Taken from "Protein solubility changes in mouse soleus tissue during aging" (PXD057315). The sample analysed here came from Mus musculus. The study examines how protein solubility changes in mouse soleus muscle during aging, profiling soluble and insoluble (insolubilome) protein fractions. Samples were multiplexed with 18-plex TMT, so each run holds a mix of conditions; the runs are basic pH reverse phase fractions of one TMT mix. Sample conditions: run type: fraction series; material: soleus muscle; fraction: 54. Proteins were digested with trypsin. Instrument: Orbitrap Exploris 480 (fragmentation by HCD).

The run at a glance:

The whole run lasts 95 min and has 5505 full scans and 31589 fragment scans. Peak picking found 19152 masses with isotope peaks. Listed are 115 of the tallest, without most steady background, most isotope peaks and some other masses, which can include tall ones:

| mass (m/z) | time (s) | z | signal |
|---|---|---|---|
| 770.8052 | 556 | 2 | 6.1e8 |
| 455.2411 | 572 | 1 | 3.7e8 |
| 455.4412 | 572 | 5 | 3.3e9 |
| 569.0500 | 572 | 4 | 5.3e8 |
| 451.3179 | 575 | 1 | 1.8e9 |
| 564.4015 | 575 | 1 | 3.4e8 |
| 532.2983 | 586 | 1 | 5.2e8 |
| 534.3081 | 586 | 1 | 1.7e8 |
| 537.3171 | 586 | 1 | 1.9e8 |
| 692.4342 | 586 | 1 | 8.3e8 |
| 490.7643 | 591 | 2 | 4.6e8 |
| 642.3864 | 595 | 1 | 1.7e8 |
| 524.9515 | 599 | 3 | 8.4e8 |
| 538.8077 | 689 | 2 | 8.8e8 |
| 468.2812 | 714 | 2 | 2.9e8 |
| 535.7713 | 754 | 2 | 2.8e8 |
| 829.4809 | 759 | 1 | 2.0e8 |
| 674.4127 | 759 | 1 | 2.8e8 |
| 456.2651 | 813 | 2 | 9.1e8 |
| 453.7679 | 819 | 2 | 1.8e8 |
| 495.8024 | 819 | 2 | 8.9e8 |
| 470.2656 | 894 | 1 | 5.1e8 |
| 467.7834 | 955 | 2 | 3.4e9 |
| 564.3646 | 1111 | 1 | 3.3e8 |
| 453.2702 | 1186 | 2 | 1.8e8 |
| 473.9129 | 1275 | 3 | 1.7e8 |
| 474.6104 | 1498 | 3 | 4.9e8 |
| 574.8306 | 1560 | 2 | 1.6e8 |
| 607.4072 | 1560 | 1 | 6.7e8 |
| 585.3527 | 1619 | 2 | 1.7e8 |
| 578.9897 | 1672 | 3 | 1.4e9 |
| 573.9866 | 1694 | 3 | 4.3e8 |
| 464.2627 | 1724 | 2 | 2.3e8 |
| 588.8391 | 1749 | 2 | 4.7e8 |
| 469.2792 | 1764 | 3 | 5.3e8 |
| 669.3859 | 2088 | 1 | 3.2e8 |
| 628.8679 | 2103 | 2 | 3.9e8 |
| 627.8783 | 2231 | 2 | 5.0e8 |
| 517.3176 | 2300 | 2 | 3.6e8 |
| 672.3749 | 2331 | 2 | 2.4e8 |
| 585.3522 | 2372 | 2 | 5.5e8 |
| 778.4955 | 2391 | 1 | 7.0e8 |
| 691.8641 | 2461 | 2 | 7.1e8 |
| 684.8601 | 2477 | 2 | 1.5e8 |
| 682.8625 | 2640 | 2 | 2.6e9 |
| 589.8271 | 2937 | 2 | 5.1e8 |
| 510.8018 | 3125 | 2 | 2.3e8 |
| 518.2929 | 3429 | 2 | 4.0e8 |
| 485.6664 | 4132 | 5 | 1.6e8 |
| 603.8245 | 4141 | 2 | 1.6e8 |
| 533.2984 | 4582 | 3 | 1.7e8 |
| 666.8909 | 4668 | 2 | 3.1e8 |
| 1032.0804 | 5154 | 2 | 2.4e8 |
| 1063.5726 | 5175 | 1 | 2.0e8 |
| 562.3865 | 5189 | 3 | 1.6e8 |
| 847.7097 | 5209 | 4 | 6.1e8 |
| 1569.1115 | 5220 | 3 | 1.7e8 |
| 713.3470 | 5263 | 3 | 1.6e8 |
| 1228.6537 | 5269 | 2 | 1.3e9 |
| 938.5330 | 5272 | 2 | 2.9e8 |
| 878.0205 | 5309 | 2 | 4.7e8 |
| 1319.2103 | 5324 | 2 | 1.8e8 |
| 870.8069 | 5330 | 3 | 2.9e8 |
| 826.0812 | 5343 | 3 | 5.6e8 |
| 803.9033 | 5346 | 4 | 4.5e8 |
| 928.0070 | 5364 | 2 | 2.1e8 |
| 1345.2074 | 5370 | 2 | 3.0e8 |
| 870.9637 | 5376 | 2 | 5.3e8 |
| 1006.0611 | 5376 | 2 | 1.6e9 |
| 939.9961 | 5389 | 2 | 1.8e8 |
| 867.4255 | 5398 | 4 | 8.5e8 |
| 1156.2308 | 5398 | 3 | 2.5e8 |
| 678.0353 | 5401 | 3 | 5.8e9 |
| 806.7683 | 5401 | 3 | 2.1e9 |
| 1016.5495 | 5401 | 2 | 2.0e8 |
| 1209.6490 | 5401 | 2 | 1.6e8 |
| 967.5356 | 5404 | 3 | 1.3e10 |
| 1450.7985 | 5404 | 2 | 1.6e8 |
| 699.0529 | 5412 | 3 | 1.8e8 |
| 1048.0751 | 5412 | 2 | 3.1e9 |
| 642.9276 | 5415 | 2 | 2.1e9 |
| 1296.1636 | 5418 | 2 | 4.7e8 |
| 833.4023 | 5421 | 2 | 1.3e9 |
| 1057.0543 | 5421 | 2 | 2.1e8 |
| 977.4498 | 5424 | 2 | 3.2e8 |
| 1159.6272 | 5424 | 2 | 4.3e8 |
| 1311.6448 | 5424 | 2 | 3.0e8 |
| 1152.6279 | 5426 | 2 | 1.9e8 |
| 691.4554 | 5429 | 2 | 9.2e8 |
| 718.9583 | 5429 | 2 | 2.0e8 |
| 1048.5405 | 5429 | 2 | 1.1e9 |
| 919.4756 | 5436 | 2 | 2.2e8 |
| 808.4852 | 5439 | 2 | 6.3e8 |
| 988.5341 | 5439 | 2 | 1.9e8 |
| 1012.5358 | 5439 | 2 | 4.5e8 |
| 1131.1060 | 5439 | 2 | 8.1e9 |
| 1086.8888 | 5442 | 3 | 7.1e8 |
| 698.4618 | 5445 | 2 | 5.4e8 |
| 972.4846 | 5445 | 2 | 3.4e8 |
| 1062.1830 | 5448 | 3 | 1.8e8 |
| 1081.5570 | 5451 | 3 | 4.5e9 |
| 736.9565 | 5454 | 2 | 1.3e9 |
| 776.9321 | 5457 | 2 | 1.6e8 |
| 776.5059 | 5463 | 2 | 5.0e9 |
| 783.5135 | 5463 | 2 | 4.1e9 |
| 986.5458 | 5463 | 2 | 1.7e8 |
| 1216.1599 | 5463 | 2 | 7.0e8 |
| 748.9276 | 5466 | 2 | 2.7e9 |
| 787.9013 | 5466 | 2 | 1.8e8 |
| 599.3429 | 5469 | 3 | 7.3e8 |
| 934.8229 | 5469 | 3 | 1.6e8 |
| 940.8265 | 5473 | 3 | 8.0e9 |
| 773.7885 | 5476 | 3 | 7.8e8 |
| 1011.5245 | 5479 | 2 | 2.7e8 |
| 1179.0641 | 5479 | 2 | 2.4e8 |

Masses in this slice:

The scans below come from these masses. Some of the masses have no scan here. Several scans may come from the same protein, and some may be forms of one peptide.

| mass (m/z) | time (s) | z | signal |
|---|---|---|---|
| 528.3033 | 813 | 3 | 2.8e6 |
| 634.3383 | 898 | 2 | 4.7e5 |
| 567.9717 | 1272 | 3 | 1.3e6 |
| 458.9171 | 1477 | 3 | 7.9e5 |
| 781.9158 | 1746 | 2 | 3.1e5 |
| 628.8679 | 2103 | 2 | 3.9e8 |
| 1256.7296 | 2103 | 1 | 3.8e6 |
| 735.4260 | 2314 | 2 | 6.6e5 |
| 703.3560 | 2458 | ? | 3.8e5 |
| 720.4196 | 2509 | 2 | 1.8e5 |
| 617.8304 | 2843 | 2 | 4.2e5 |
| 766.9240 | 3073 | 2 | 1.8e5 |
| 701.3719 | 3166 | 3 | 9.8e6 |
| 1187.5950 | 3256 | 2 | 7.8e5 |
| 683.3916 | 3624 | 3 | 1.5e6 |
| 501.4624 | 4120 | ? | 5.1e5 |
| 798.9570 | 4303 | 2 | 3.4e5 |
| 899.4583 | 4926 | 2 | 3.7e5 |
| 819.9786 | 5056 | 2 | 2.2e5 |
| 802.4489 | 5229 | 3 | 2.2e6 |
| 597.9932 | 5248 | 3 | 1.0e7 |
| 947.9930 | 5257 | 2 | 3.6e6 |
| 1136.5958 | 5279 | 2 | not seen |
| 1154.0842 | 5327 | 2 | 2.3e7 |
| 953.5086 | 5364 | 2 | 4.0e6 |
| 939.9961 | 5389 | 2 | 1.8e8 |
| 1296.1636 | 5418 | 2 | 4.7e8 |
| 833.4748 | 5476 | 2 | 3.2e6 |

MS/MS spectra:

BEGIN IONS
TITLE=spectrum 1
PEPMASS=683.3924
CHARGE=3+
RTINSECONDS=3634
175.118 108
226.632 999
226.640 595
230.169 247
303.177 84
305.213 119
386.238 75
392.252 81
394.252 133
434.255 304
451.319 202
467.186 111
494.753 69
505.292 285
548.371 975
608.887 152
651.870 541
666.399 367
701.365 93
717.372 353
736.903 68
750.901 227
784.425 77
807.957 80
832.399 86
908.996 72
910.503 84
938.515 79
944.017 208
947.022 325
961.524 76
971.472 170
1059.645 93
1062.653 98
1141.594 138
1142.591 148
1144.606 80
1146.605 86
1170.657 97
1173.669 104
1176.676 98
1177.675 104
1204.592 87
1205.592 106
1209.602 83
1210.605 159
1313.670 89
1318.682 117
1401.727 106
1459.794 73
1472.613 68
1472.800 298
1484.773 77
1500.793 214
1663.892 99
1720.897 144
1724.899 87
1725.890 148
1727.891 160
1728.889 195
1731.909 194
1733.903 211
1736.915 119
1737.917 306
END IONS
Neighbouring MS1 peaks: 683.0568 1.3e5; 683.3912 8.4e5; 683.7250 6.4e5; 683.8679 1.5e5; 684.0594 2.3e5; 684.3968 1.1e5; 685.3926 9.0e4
Interpretation: [TMTpro]-EAPDDRLQTAVPK[TMTpro], probability 99%
Peaks accounted for: 548.371 y2 | 666.399 y9 2+ | 717.372 b4 | 434.255 b1 | 1472.800 a11 | 505.292 b2 | 750.901 b11 2+ | 1500.793 b11 | 451.319 y1 | 971.472 b6-NH3 | 608.887 y8 2+ | 305.213 tag ion | 1401.727 b10 | 701.365 b10 2+ | 1313.670 b9-NH3 | 832.399 b5 | 807.957 y12 2+ | 494.753 b6 2+

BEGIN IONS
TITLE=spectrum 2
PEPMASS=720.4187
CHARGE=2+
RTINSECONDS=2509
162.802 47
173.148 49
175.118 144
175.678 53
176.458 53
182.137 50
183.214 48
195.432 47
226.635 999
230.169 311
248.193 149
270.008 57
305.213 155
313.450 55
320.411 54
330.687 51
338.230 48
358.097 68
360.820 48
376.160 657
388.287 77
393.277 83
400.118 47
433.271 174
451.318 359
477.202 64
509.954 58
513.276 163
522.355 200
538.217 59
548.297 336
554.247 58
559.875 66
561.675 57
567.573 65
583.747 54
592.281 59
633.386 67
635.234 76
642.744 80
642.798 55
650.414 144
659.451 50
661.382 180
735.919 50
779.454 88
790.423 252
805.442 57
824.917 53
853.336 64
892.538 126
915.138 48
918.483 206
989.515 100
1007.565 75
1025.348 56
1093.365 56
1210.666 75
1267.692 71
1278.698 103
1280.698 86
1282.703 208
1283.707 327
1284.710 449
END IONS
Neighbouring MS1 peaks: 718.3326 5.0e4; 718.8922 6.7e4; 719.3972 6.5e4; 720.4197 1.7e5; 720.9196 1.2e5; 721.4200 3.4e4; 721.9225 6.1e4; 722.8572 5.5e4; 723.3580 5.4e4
Interpretation: [TMTpro]-QDLEQAK[TMTpro], probability 99%
Peaks accounted for: 451.318 y1 | 548.297 b2 | 790.423 b4 | 918.483 b5 | 522.355 y2 | 661.382 b3 | 433.271 b1 | 305.213 tag ion | 650.414 y3 | 892.538 y5 | 989.515 b6 | 779.454 y4 | 1007.565 y6 | 633.386 a3

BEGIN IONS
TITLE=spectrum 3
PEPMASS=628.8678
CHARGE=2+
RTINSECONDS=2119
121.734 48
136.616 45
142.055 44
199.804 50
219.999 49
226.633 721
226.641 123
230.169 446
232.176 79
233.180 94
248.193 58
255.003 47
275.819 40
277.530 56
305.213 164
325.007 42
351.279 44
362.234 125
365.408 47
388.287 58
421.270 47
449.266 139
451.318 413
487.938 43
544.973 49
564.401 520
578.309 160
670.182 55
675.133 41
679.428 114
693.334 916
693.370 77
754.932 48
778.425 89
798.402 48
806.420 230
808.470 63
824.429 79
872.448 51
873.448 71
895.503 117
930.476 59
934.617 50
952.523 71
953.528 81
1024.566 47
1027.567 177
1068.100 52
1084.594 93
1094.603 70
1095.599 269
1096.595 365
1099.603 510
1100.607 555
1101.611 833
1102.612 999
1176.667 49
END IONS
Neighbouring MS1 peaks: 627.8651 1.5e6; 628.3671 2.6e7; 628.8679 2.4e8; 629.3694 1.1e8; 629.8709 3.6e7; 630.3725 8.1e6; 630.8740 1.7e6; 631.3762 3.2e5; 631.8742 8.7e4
Interpretation: [Acetyl]-HVLWDLK[TMTpro], probability 85%; something else, probability 15%
Peaks accounted for: 693.334 b5 | 564.401 y2 | 451.318 y1 | 806.420 b6 | 305.213 tag ion | 578.309 b4 | 679.428 y3 | 778.425 a6

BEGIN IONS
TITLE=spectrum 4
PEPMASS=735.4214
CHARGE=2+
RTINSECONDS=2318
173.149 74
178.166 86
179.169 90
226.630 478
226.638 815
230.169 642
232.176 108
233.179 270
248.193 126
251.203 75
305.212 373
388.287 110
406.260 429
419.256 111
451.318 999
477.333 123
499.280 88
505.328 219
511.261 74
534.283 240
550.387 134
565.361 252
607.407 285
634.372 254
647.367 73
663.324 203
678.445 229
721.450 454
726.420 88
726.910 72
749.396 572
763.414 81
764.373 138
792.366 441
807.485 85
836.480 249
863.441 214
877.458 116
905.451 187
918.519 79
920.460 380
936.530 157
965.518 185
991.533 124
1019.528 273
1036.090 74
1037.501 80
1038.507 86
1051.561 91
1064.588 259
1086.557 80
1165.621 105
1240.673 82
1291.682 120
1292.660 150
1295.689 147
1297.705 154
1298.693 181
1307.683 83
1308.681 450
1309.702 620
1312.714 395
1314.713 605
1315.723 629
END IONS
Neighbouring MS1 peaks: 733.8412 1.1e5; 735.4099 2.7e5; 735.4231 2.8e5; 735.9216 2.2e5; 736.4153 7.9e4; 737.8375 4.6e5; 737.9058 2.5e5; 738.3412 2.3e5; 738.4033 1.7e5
Interpretation: [TMTpro]-TVEDNGVK[TMTpro], probability 99%
Peaks accounted for: 451.318 y1 | 749.396 b4 | 721.450 y4 | 406.260 b1 | 920.460 b6 | 305.212 tag ion | 607.407 y3 | 1019.528 b7 | 1064.588 y7 | 634.372 b3 | 836.480 y5 | 505.328 b2 | 863.441 b5 | 965.518 y6 | 550.387 y2 | 991.533 a7 | 477.333 a2 | 726.420 parent-H2O 2+ | 726.910 parent-NH3 2+

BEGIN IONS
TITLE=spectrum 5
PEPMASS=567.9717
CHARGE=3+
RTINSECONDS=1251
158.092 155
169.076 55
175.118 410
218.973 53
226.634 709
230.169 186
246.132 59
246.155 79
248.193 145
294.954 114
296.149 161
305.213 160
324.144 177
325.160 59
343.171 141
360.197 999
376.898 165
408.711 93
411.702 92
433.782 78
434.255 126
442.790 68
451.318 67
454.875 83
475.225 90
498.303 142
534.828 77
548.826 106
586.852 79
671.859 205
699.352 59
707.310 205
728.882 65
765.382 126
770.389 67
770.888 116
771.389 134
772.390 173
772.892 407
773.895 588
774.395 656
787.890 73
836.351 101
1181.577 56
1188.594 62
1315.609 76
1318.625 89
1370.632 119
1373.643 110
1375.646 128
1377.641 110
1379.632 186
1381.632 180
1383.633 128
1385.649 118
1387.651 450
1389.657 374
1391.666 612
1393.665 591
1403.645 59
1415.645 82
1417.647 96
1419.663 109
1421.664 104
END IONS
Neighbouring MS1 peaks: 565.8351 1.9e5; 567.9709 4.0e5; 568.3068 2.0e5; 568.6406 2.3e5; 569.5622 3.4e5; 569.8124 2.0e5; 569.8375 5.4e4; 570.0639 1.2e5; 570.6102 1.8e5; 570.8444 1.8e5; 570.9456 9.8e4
Interpretation: [TMTpro]-EK[TMTpro]ETMDNAR, probability 99%
Peaks accounted for: 360.197 y3 | 175.118 y1 | 671.859 b6 2+ | 707.310 y6 | 305.213 tag ion | 158.092 y1-NH3 | 498.303 b3 2+ | 343.171 y3-NH3 | 434.255 b1 | 548.826 b4 2+ | 836.351 y7 | 475.225 y4 | 246.155 y2 | 433.782 b2 2+ | 728.882 b7 2+

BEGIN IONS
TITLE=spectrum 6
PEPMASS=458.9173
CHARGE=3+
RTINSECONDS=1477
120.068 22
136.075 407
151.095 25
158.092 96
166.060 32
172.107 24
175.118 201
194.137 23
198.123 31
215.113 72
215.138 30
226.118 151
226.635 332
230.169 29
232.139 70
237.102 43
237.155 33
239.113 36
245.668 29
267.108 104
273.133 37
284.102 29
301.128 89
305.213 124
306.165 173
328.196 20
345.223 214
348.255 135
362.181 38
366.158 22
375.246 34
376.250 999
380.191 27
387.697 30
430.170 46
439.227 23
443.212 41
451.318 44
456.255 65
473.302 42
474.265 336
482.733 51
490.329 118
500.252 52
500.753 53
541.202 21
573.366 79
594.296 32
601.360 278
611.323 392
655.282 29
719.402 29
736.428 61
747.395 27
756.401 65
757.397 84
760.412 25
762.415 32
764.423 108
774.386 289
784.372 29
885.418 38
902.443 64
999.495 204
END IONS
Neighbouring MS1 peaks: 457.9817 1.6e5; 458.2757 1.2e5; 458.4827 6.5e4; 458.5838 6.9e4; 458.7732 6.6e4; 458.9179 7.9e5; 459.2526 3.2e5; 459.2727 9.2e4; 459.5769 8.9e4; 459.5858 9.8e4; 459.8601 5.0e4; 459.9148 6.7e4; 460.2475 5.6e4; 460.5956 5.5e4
Interpretation: [TMTpro]-APQYHEIGR, probability 99%
Peaks accounted for: 376.250 b1 | 136.075 immonium Y | 611.323 y5 | 474.265 y4 | 774.386 y6 | 601.360 b3 | 345.223 y3 | 999.495 y8 | 175.118 y1 | 306.165 y5 2+ | 226.118 internal PQ | 348.255 a1 | 305.213 tag ion | 764.423 b4 | 267.108 internal HE | 158.092 y1-NH3 | 301.128 internal YH | 573.366 a3 | 215.113 y2-NH3 | 232.139 y2 | 456.255 y4-H2O | 902.443 y7 | 736.428 a4 | 500.753 y8 2+ isotope | 500.252 y8 2+ | 430.170 internal YHE | 473.302 b2 | 443.212 y7-NH3 2+ | 885.418 y7-NH3 | 362.181 internal HEI-H2O | 273.133 internal YH-CO | 239.113 internal HE-CO | 594.296 y5-NH3 | 198.123 internal PQ-CO | 387.697 y6 2+ | 655.282 internal PQYHE | 380.191 internal HEI | 747.395 b4-NH3 | 328.196 y3-NH3

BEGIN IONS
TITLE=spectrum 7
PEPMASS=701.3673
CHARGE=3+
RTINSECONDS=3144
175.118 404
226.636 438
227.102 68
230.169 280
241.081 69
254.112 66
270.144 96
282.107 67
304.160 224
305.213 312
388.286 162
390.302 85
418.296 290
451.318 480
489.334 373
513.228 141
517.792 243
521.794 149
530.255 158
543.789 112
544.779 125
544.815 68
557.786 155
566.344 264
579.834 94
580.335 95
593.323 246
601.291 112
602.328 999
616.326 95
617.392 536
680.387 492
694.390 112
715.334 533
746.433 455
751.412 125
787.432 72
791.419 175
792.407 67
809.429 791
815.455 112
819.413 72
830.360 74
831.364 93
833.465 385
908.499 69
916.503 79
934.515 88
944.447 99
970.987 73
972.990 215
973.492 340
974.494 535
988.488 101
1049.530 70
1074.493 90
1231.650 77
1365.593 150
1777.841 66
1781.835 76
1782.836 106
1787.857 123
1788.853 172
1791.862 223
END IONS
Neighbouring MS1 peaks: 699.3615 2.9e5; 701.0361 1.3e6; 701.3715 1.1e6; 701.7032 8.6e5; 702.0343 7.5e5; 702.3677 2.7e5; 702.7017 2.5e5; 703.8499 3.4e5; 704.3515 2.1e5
Interpretation: [TMTpro]-LAQESTMDIENDK[TMTpro], probability 99%
Peaks accounted for: 809.429 y4 | 617.392 b3 | 680.387 y3 | 451.318 y1 | 746.433 b4 | 833.465 b5 | 489.334 b2 | 305.213 tag ion | 418.296 b1 | 566.344 y2 | 791.419 y4-H2O | 815.455 b5-H2O | 934.515 b6 | 390.302 a1 | 916.503 b6-H2O | 792.407 y4-NH3

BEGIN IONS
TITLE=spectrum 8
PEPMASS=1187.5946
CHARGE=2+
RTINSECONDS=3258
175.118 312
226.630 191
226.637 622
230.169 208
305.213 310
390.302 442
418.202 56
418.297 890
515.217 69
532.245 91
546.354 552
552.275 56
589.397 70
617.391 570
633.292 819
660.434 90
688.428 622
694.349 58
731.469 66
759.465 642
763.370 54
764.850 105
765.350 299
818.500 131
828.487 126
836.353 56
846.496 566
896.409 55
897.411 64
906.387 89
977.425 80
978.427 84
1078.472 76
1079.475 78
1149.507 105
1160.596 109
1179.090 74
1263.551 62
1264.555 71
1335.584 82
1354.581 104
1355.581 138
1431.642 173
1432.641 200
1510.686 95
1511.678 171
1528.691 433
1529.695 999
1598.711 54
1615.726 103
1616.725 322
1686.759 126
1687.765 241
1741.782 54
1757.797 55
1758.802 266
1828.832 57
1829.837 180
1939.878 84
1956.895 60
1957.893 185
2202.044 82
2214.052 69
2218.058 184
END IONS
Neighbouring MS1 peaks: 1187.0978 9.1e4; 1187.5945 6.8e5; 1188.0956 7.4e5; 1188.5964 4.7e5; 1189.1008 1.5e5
Interpretation: [TMTpro]-IQAAASPPANATAASDTNAGDR, probability 99%
Peaks accounted for: 418.297 b1 | 633.292 y6 | 759.465 b5 | 688.428 b4 | 617.391 b3 | 846.496 b6 | 546.354 b2 | 390.302 a1 | 1528.691 y16 | 175.118 y1 | 305.213 tag ion | 1687.765 y18 isotope | 1432.641 y15 isotope | 1431.642 y15 | 1511.678 y16-NH3 | 818.500 a6 | 828.487 b6-H2O | 1686.759 y18 | 764.850 y16 2+ | 1149.507 y12 | 1615.726 y17 | 1510.686 y16-H2O | 532.245 y5 | 660.434 a4 | 906.387 y9 | 978.427 y10 isotope | 1939.878 y21-NH3 | 977.425 y10 | 1079.475 y11 isotope | 1078.472 y11 | 1179.090 parent-NH3 2+ | 1264.555 y13 isotope | 589.397 a3 | 515.217 y5-NH3 | 731.469 a5 | 1263.551 y13 | 1956.895 y21 | 1828.832 y20 | 418.202 y4 | 552.275 internal PPANAT | 1757.797 y19

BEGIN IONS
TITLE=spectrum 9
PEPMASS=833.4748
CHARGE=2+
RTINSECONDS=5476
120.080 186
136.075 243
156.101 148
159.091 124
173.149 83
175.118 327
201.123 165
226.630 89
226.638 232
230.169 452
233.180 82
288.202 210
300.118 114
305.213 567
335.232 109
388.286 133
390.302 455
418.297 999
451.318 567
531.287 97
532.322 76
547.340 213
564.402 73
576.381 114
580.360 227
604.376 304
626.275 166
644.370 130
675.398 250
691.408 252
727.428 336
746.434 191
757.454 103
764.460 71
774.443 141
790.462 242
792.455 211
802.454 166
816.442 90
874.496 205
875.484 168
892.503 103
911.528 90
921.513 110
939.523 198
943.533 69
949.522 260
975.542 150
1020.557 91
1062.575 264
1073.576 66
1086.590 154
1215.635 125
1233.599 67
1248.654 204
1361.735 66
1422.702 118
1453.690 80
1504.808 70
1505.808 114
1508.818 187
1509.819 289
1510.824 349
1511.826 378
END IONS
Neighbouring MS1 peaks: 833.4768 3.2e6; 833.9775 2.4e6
Interpretation: [TMTpro]-LWSTFFEK[TMTpro], probability 99%
Peaks accounted for: 418.297 b1 | 451.318 y1 | 305.213 tag ion | 390.302 a1 | 727.428 y3 | 604.376 b2 | 1062.575 y6 | 691.408 b3 | 580.360 y2 | 792.455 b4 | 874.496 y4 | 1248.654 y7 | 939.523 b5 | 120.080 immonium F | 1086.590 b6 | 975.542 y5 | 774.443 b4-H2O | 1215.635 b7 | 159.091 immonium W | 576.381 a2 | 921.513 b5-H2O | 911.528 a5 | 764.460 a4

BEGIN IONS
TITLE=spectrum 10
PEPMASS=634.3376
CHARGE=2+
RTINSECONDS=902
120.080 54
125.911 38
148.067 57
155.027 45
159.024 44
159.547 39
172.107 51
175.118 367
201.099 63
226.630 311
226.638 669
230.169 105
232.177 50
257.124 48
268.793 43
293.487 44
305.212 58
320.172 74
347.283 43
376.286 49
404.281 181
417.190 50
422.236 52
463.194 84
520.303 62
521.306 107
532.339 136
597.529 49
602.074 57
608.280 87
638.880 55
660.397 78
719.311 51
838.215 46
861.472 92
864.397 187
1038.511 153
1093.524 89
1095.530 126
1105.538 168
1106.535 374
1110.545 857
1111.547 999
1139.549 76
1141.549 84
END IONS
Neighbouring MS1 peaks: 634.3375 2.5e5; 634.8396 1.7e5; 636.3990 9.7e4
Interpretation: [TMTpro]-VQQSNMTR, probability 98%
Peaks accounted for: 175.118 y1 | 864.397 y7 | 404.281 b1 | 532.339 b2 | 861.472 b5 | 608.280 y5 | 660.397 b3 | 305.212 tag ion | 719.311 y6-NH3 | 376.286 a1

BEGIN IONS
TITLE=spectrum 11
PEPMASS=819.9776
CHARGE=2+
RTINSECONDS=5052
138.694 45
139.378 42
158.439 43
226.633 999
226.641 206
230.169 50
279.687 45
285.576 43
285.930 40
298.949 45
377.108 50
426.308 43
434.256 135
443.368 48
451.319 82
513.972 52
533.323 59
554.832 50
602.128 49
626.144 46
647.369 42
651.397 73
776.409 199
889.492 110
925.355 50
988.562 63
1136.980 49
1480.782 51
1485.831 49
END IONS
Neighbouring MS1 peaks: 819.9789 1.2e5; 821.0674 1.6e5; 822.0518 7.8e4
Interpretation: [TMTpro]-EVGADLVEAK[TMTpro], probability 99%
Peaks accounted for: 776.409 b5 | 434.256 b1 | 889.492 b6 | 451.319 y1 | 651.397 y3 | 988.562 b7 | 533.323 b2

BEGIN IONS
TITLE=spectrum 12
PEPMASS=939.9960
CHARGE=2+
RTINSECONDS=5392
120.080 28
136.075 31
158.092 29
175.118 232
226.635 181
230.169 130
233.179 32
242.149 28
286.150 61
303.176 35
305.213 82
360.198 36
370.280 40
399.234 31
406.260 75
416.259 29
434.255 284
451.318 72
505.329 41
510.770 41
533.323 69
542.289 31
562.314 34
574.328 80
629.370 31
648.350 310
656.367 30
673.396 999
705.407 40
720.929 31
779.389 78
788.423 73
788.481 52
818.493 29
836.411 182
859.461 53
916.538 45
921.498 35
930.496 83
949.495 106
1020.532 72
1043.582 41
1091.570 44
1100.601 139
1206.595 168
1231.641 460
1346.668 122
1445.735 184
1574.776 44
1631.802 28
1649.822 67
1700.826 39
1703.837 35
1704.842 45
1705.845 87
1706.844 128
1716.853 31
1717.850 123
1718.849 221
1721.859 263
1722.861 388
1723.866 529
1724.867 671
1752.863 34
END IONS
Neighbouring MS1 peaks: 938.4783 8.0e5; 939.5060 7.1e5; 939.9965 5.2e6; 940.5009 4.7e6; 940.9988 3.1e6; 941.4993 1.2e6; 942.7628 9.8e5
Interpretation: [TMTpro]-EVDMGLAADVGTLQR, probability 99%
Peaks accounted for: 673.396 y6 | 1231.641 y12 | 648.350 b3 | 434.255 b1 | 175.118 y1 | 1445.735 y14 | 836.411 b5 | 1206.595 b9 | 1100.601 y11 | 1346.668 y13 | 949.495 b6 | 930.496 y9 | 305.213 tag ion | 574.328 y5 | 779.389 b4 | 406.260 a1 | 788.423 y7 | 1020.532 b7 | 533.323 b2 | 286.150 y2-NH3 | 859.461 y8 | 1091.570 b8 | 1043.582 y10 | 505.329 a2 | 303.176 y2 | 921.498 a6 | 542.289 y11-NH3 2+ | 399.234 y3-NH3 | 656.367 y6-NH3 | 158.092 y1-NH3 | 416.259 y3 | 242.149 internal LQ

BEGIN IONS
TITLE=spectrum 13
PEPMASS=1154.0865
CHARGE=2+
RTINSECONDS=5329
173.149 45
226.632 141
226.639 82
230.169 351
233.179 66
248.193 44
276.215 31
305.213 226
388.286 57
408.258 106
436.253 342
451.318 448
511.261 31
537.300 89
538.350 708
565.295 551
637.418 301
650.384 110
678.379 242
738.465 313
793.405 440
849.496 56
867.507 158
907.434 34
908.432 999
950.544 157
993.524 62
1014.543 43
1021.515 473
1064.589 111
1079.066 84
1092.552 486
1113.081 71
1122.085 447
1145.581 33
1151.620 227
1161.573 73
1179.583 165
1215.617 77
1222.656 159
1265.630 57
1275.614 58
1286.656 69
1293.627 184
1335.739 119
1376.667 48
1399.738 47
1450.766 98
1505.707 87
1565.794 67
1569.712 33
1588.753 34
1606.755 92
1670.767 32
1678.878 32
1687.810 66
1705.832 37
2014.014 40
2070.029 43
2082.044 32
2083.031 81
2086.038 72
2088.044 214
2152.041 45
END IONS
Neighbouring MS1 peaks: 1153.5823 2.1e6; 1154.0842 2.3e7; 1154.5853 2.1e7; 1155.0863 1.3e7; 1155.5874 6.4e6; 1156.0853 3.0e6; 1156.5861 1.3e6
Interpretation: [TMTpro]-MEIDDLASNM[Oxidation]ETVSK[TMTpro], probability 99%
Peaks accounted for: 908.432 b5 | 538.350 y2 | 565.295 b2 | 1092.552 b7 | 1021.515 b6 | 451.318 y1 | 1122.085 parent-CH4SO 2+ | 793.405 b4 | 436.253 b1 | 738.465 y4 | 637.418 y3 | 678.379 b3 | 1151.620 y8-CH4SO | 305.213 tag ion | 1293.627 b9 | 1179.583 b8 | 1222.656 y9-CH4SO | 867.507 y5 | 950.544 y6-CH4SO | 1335.739 y10-CH4SO | 1064.589 y7-CH4SO | 650.384 a3 | 408.258 a1 | 1450.766 y11-CH4SO | 1606.755 b12-CH4SO | 537.300 a2 | 1505.707 b11-CH4SO | 1215.617 y8 | 1161.573 b8-H2O | 1286.656 y9 | 1565.794 y12-CH4SO | 993.524 a6 | 1275.614 b9-H2O | 1265.630 a9 | 849.496 y5-H2O | 1376.667 b10-CH4SO | 1399.738 y10 | 1014.543 y6 | 1569.712 b11 | 1145.581 parent-NH3 2+ | 1678.878 y13-CH4SO

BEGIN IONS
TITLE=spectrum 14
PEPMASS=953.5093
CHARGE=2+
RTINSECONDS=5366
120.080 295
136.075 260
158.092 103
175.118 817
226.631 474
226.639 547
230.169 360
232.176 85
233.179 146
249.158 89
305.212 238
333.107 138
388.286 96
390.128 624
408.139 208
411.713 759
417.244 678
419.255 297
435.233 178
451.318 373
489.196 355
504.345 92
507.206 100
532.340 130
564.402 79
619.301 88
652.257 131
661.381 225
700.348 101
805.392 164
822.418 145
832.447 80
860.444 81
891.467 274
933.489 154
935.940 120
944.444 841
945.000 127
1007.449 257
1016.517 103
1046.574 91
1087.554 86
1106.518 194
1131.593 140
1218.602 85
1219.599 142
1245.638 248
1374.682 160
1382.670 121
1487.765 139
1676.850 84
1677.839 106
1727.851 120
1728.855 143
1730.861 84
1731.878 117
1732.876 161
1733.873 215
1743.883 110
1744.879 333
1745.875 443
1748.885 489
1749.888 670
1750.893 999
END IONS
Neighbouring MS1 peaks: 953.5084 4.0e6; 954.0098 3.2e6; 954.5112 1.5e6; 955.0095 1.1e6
Interpretation: [TMTpro]-NLENGTLQLSDLER, probability 99%
Peaks accounted for: 175.118 y1 | 417.244 y3 | 419.255 b1 | 1245.638 y11 | 305.212 tag ion | 661.381 b3 | 1374.682 y12 | 933.489 b6 | 1131.593 y10 | 1487.765 y13 | 532.340 b2 | 945.000 parent-NH3 2+ | 158.092 y1-NH3 | 504.345 a2 | 1046.574 b7 | 619.301 y5 | 860.444 y7 | 832.447 b5

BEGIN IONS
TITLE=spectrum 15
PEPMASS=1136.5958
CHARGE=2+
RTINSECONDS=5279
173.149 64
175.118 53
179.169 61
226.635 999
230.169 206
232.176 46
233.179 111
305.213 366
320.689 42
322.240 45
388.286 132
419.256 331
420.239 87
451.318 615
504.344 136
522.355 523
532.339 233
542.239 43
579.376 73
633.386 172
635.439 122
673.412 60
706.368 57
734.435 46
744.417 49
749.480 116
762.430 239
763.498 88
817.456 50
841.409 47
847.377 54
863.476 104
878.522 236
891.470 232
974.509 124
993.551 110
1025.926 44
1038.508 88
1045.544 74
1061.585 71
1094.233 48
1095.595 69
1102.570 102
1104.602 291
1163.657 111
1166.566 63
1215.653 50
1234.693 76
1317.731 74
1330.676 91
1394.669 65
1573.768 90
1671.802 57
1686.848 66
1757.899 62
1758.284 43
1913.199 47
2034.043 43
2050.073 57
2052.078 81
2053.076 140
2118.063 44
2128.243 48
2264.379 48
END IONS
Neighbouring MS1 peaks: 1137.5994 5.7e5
Interpretation: [TMTpro]-NLTEEM[Oxidation]AGLDENIAK[TMTpro], probability 99%
Peaks accounted for: 451.318 y1 | 522.355 y2 | 305.213 tag ion | 419.256 b1 | 1104.602 parent-CH4SO 2+ | 762.430 b4 | 878.522 y5 | 532.339 b2 | 891.470 b5 | 633.386 b3 | 504.344 a2 | 974.509 b6-CH4SO | 635.439 y3 | 749.480 y4 | 1163.657 y8 | 993.551 y6 | 863.476 a5 | 1102.570 b8-CH4SO | 1330.676 b10-CH4SO | 1573.768 b12-CH4SO | 1038.508 b6 | 1234.693 y9 | 1317.731 y10-CH4SO | 1045.544 b7-CH4SO | 1686.848 b13-CH4SO | 1394.669 b10 | 1166.566 b8 | 1215.653 b9-CH4SO | 744.417 b4-H2O | 734.435 a4

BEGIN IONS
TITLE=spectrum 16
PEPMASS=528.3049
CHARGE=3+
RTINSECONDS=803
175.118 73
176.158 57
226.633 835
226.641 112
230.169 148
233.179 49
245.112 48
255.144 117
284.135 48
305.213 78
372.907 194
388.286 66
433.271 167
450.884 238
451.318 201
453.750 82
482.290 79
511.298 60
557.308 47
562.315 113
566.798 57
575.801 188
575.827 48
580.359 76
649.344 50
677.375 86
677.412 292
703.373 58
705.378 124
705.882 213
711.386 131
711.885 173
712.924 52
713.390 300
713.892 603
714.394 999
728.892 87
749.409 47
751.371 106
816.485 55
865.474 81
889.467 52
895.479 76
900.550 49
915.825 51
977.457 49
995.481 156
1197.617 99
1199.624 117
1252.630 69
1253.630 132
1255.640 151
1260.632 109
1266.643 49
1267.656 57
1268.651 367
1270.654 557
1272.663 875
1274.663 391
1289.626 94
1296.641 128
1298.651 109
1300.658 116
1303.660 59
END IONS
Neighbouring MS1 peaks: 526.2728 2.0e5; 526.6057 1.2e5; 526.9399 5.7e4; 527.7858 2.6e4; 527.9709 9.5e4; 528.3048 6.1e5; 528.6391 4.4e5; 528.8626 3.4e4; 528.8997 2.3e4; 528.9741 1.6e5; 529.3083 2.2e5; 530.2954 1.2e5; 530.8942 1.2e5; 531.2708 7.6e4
Interpretation: [TMTpro]-QESTRPEK[TMTpro], probability 90%
Peaks accounted for: 677.412 y3 | 451.318 y1 | 433.271 b1 | 562.315 b2 | 453.750 b5 2+ | 305.213 tag ion | 580.359 y2 | 511.298 y6 2+ | 566.798 b7 2+ | 816.485 y4-NH3 | 889.467 b5-NH3 | 649.344 b3

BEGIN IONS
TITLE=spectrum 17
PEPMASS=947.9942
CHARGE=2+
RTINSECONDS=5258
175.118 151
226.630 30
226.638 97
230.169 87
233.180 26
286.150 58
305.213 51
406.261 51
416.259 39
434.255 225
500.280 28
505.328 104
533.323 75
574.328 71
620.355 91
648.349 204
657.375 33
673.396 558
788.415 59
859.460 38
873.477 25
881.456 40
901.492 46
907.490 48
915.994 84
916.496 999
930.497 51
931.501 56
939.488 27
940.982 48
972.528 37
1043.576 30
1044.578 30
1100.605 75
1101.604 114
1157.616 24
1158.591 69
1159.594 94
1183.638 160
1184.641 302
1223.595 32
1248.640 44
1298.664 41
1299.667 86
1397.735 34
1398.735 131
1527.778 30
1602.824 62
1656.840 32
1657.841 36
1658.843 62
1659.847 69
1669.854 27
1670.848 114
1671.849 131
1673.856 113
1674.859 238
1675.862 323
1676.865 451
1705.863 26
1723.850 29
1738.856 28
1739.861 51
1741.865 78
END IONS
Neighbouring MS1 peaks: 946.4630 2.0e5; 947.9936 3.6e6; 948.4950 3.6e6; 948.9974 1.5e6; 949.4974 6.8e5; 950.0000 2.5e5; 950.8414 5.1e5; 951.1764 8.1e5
Relative to scan 12, the neutral mass is about 16.00 Da heavier. The peaks in common include that scan's y1, y3, y5, y6, y8, y9, y10 and y11.
Interpretation: [TMTpro]-EVDM[Oxidation]GLAADVGTLQR, probability 99%
Peaks accounted for: 673.396 y6 | 434.255 b1 | 648.349 b3 | 1183.638 y12-CH4SO | 175.118 y1 | 505.328 a2 | 1159.594 b9-CH4SO isotope | 620.355 a3 | 915.994 parent-CH4SO 2+ | 533.323 b2 | 1100.605 y11 | 574.328 y5 | 1158.591 b9-CH4SO | 286.150 y2-NH3 | 931.501 y9 isotope | 305.213 tag ion | 930.497 y9 | 406.261 a1 | 901.492 b6-CH4SO | 1298.664 y13-CH4SO | 416.259 y3 | 859.460 y8 | 972.528 b7-CH4SO | 1397.735 y14-CH4SO | 1044.578 y10 isotope | 1043.576 y10 | 500.280 y4-NH3 | 939.488 parent-NH3 2+

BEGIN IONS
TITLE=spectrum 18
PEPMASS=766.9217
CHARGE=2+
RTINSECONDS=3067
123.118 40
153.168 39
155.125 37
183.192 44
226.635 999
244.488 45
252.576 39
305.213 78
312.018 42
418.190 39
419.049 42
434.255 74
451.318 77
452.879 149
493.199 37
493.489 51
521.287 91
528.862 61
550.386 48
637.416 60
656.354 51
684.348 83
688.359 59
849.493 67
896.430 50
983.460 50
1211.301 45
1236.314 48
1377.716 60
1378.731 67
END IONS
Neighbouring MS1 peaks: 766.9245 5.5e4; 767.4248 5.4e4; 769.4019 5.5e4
Interpretation: [TMTpro]-ESYPDSVK[TMTpro], probability 99%
Peaks accounted for: 521.287 b2 | 684.348 b3 | 305.213 tag ion | 451.318 y1 | 434.255 b1 | 849.493 y5 | 637.416 y3 | 656.354 a3 | 896.430 b5 | 983.460 b6 | 550.386 y2

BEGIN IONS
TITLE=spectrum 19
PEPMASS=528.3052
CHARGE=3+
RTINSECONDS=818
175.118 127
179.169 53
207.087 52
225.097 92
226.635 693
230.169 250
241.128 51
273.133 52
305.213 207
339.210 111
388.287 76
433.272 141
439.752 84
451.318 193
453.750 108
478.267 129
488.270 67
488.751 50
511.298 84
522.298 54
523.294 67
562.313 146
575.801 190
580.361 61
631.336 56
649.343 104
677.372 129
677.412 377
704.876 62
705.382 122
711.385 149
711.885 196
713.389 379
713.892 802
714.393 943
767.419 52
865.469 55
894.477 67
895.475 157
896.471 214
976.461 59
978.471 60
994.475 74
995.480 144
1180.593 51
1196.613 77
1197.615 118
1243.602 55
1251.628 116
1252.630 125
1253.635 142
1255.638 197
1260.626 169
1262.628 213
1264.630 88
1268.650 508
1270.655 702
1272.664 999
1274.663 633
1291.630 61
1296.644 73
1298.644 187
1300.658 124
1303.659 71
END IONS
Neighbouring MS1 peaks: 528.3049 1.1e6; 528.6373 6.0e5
Same precursor as scan 16 and at about the same time. The peaks in common include scan 16's b1, b2, b3, b5 2+, y1, y2, y3 and y6 2+.
Interpretation: [TMTpro]-QESTRPEK[TMTpro], probability 90%
Peaks accounted for: 677.412 y3 | 305.213 tag ion | 451.318 y1 | 562.313 b2 | 433.272 b1 | 339.210 y3 2+ | 453.750 b5 2+ | 649.343 b3 | 511.298 y6 2+ | 580.361 y2 | 631.336 b3-H2O | 522.298 parent-H2O 3+

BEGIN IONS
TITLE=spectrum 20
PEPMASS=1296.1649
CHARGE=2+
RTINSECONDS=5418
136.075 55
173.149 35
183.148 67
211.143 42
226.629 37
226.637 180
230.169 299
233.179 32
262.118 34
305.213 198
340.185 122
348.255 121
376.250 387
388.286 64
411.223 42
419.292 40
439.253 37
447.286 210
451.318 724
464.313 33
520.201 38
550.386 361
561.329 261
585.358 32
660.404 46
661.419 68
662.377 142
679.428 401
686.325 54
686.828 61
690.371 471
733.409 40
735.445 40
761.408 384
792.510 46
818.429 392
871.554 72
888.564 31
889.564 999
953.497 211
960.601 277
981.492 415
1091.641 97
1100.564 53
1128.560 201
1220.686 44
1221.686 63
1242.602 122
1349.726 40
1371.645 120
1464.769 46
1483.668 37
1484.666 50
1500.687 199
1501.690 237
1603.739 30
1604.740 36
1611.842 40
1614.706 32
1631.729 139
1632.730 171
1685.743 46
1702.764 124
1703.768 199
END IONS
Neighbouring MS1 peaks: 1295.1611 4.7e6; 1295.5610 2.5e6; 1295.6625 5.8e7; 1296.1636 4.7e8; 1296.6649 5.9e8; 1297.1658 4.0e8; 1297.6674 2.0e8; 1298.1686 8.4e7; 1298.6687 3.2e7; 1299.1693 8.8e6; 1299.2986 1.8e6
Interpretation: [TMTpro]-AANEAGYFNEEMAPIEVK[TMTpro], probability 99%
Peaks accounted for: 889.564 y5 | 451.318 y1 | 690.371 b4 | 981.492 b7 | 679.428 y3 | 818.429 b6 | 376.250 b1 | 761.408 b5 | 550.386 y2 | 960.601 y6 | 561.329 b3 | 1501.690 b11 isotope | 953.497 a7 | 447.286 b2 | 1128.560 b8 | 1500.687 b11 | 1703.768 b13 isotope | 305.213 tag ion | 1632.730 b12 isotope | 662.377 a4 | 1631.729 b12 | 1702.764 b13 | 340.185 internal PIE | 1242.602 b9 | 348.255 a1 | 1371.645 b10 | 1091.641 y7 | 871.554 y5-H2O | 661.419 y3-H2O | 183.148 internal PI-CO | 1221.686 y8 isotope | 136.075 immonium Y | 1100.564 a8 | 1484.666 b11-NH3 isotope | 1685.743 b13-NH3 | 792.510 y4 | 1220.686 y8 | 411.223 internal APIE | 211.143 internal PI | 733.409 a5 | 419.292 a2 | 1349.726 y9 | 520.201 internal FNEE | 1483.668 b11-NH3 | 439.253 internal PIEV | 1604.740 a12 isotope | 262.118 internal FN | 1614.706 b12-NH3 | 1603.739 a12

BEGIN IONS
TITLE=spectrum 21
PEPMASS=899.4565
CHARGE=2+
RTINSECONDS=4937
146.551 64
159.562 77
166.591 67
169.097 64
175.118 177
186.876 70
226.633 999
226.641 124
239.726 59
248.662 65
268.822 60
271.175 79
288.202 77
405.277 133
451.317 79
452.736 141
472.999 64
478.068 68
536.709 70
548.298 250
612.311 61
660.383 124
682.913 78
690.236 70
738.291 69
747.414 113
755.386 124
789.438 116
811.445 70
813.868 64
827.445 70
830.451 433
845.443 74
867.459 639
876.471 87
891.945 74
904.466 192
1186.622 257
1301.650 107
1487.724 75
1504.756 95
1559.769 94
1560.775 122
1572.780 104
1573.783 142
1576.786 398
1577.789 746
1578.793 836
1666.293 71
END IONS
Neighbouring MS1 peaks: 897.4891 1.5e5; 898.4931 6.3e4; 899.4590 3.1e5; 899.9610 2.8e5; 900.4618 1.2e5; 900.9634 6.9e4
Interpretation: [TMTpro]-QDLQDM[Oxidation]SQMILR, probability 99%
Peaks accounted for: 867.459 parent-CH4SO 2+ | 830.451 y7-CH4SO | 1186.622 y10-CH4SO | 548.298 b2 | 904.466 b5 | 175.118 y1 | 405.277 a1 | 660.383 y5 | 789.438 b4 | 747.414 y6 | 1301.650 y11-CH4SO | 876.471 a5 | 271.175 y2-NH3 | 288.202 y2

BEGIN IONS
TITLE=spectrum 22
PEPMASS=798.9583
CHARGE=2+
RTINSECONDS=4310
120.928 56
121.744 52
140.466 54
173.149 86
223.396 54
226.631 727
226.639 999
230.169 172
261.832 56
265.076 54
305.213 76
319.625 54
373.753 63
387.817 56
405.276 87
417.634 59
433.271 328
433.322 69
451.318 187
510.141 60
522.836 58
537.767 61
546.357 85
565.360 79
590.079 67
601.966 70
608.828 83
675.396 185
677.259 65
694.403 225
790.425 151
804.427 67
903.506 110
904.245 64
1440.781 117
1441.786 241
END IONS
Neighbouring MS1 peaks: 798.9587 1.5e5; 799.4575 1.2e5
Interpretation: [TMTpro]-QIEDLENK[TMTpro], probability 99%
Peaks accounted for: 433.271 b1 | 694.403 y3 | 451.318 y1 | 675.396 b3 | 790.425 b4 | 903.506 b5 | 405.276 a1 | 546.357 b2 | 565.360 y2 | 305.213 tag ion

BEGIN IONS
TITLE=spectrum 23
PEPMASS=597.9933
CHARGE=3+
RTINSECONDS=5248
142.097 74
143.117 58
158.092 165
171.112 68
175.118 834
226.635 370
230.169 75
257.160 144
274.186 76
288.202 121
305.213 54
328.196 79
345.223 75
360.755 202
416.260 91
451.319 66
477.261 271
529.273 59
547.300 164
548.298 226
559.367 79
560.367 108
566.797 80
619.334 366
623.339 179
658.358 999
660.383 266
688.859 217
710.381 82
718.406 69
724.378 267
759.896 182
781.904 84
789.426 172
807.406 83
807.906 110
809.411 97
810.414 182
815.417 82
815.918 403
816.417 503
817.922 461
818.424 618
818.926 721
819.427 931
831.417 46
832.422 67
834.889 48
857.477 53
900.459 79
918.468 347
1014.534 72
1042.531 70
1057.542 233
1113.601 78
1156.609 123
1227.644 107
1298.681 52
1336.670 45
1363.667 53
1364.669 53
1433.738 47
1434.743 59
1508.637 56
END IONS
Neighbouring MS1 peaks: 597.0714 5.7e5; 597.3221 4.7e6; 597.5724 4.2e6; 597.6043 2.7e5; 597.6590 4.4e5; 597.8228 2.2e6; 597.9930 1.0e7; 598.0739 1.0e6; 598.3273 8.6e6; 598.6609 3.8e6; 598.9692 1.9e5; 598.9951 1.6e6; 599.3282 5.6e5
Interpretation: [TMTpro]-GDAAVREELMAAVR, probability 99%
Peaks accounted for: 658.358 y12 2+ | 175.118 y1 | 619.334 b4 | 918.468 y8 | 477.261 b2 | 724.378 b11 2+ | 660.383 y6 | 1057.542 y9-NH3 | 548.298 b3 | 688.859 b10 2+ | 759.896 b12 2+ | 623.339 b9 2+ | 789.426 y7 | 158.092 y1-NH3 | 547.300 y5 | 257.160 y2-NH3 | 1156.609 y10-NH3 | 416.260 y4 | 566.797 b8 2+ | 328.196 y3-NH3 | 900.459 y8-H2O | 274.186 y2 | 345.223 y3 | 718.406 b5 | 171.112 internal AV | 529.273 y9-NH3 2+ | 143.117 internal AV-CO | 305.213 tag ion | 857.477 b6-NH3 | 1298.681 y12-NH3

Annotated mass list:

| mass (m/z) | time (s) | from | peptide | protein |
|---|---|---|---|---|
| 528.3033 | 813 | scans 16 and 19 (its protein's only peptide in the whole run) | [TMTpro]-QESTRPEK[TMTpro] | Trim55 (rests on one peptide) |
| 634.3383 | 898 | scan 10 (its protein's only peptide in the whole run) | [TMTpro]-VQQSNMTR | Gbp3 (rests on one peptide) |
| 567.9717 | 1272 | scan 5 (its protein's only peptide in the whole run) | [TMTpro]-EK[TMTpro]ETMDNAR | Mrc1 (rests on one peptide) |
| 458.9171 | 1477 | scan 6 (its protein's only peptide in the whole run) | [TMTpro]-APQYHEIGR | Slc4a7 (rests on one peptide) |
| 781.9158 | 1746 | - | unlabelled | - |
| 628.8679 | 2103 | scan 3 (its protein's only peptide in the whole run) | [Acetyl]-HVLWDLK[TMTpro] | Samd9l (rests on one peptide) |
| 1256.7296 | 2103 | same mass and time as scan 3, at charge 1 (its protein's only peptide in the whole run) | [Acetyl]-HVLWDLK[TMTpro] | Samd9l (rests on one peptide) |
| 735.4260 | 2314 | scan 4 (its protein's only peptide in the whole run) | [TMTpro]-TVEDNGVK[TMTpro] | Fv1 (rests on one peptide) |
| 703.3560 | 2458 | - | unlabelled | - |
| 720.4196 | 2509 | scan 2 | [TMTpro]-QDLEQAK[TMTpro] | Cc2d1b |
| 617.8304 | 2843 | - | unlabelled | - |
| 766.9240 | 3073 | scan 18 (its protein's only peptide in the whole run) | [TMTpro]-ESYPDSVK[TMTpro] | Nsmce1 (rests on one peptide) |
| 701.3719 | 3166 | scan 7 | [TMTpro]-LAQESTMDIENDK[TMTpro] | Myh4 (or a close relative) |
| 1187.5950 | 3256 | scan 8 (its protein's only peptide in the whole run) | [TMTpro]-IQAAASPPANATAASDTNAGDR | Gsk3b (rests on one peptide) |
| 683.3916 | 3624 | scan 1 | [TMTpro]-EAPDDRLQTAVPK[TMTpro] | Cald1 |
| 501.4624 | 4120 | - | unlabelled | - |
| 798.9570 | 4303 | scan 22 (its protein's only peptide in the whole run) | [TMTpro]-QIEDLENK[TMTpro] | Trip11 (rests on one peptide) |
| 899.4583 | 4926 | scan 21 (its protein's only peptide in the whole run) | [TMTpro]-QDLQDM[Oxidation]SQMILR | Padi2 (rests on one peptide) |
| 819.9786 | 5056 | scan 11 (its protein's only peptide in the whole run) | [TMTpro]-EVGADLVEAK[TMTpro] | Ampd1 (rests on one peptide) |
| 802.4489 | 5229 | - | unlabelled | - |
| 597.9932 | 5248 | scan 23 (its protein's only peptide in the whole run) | [TMTpro]-GDAAVREELMAAVR | Psmd6 (rests on one peptide) |
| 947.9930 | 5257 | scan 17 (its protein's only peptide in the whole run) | [TMTpro]-EVDM[Oxidation]GLAADVGTLQR | Ech1 (rests on one peptide) |
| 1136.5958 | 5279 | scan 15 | [TMTpro]-NLTEEM[Oxidation]AGLDENIAK[TMTpro] | Myh4 (or a close relative) |
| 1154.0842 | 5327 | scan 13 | [TMTpro]-MEIDDLASNM[Oxidation]ETVSK[TMTpro] | Myh4 |
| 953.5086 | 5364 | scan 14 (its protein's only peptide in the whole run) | [TMTpro]-NLENGTLQLSDLER | Stk24 (rests on one peptide) |
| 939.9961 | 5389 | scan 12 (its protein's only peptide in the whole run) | [TMTpro]-EVDMGLAADVGTLQR | Ech1 (rests on one peptide) |
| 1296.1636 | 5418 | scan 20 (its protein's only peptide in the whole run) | [TMTpro]-AANEAGYFNEEMAPIEVK[TMTpro] | Acaa2 (rests on one peptide) |
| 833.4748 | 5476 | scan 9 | [TMTpro]-LWSTFFEK[TMTpro] | a variant or close relative of Akr1b1 |

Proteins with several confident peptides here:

- Scans 7, 13 and 15: 3 peptides of Myosin-4 (Myh4, Q5SX39). These scans cover residues 981-995, 1065-1077 and 1230-1244 of its 1939 residues. 2 of the peptides could also come from a close relative.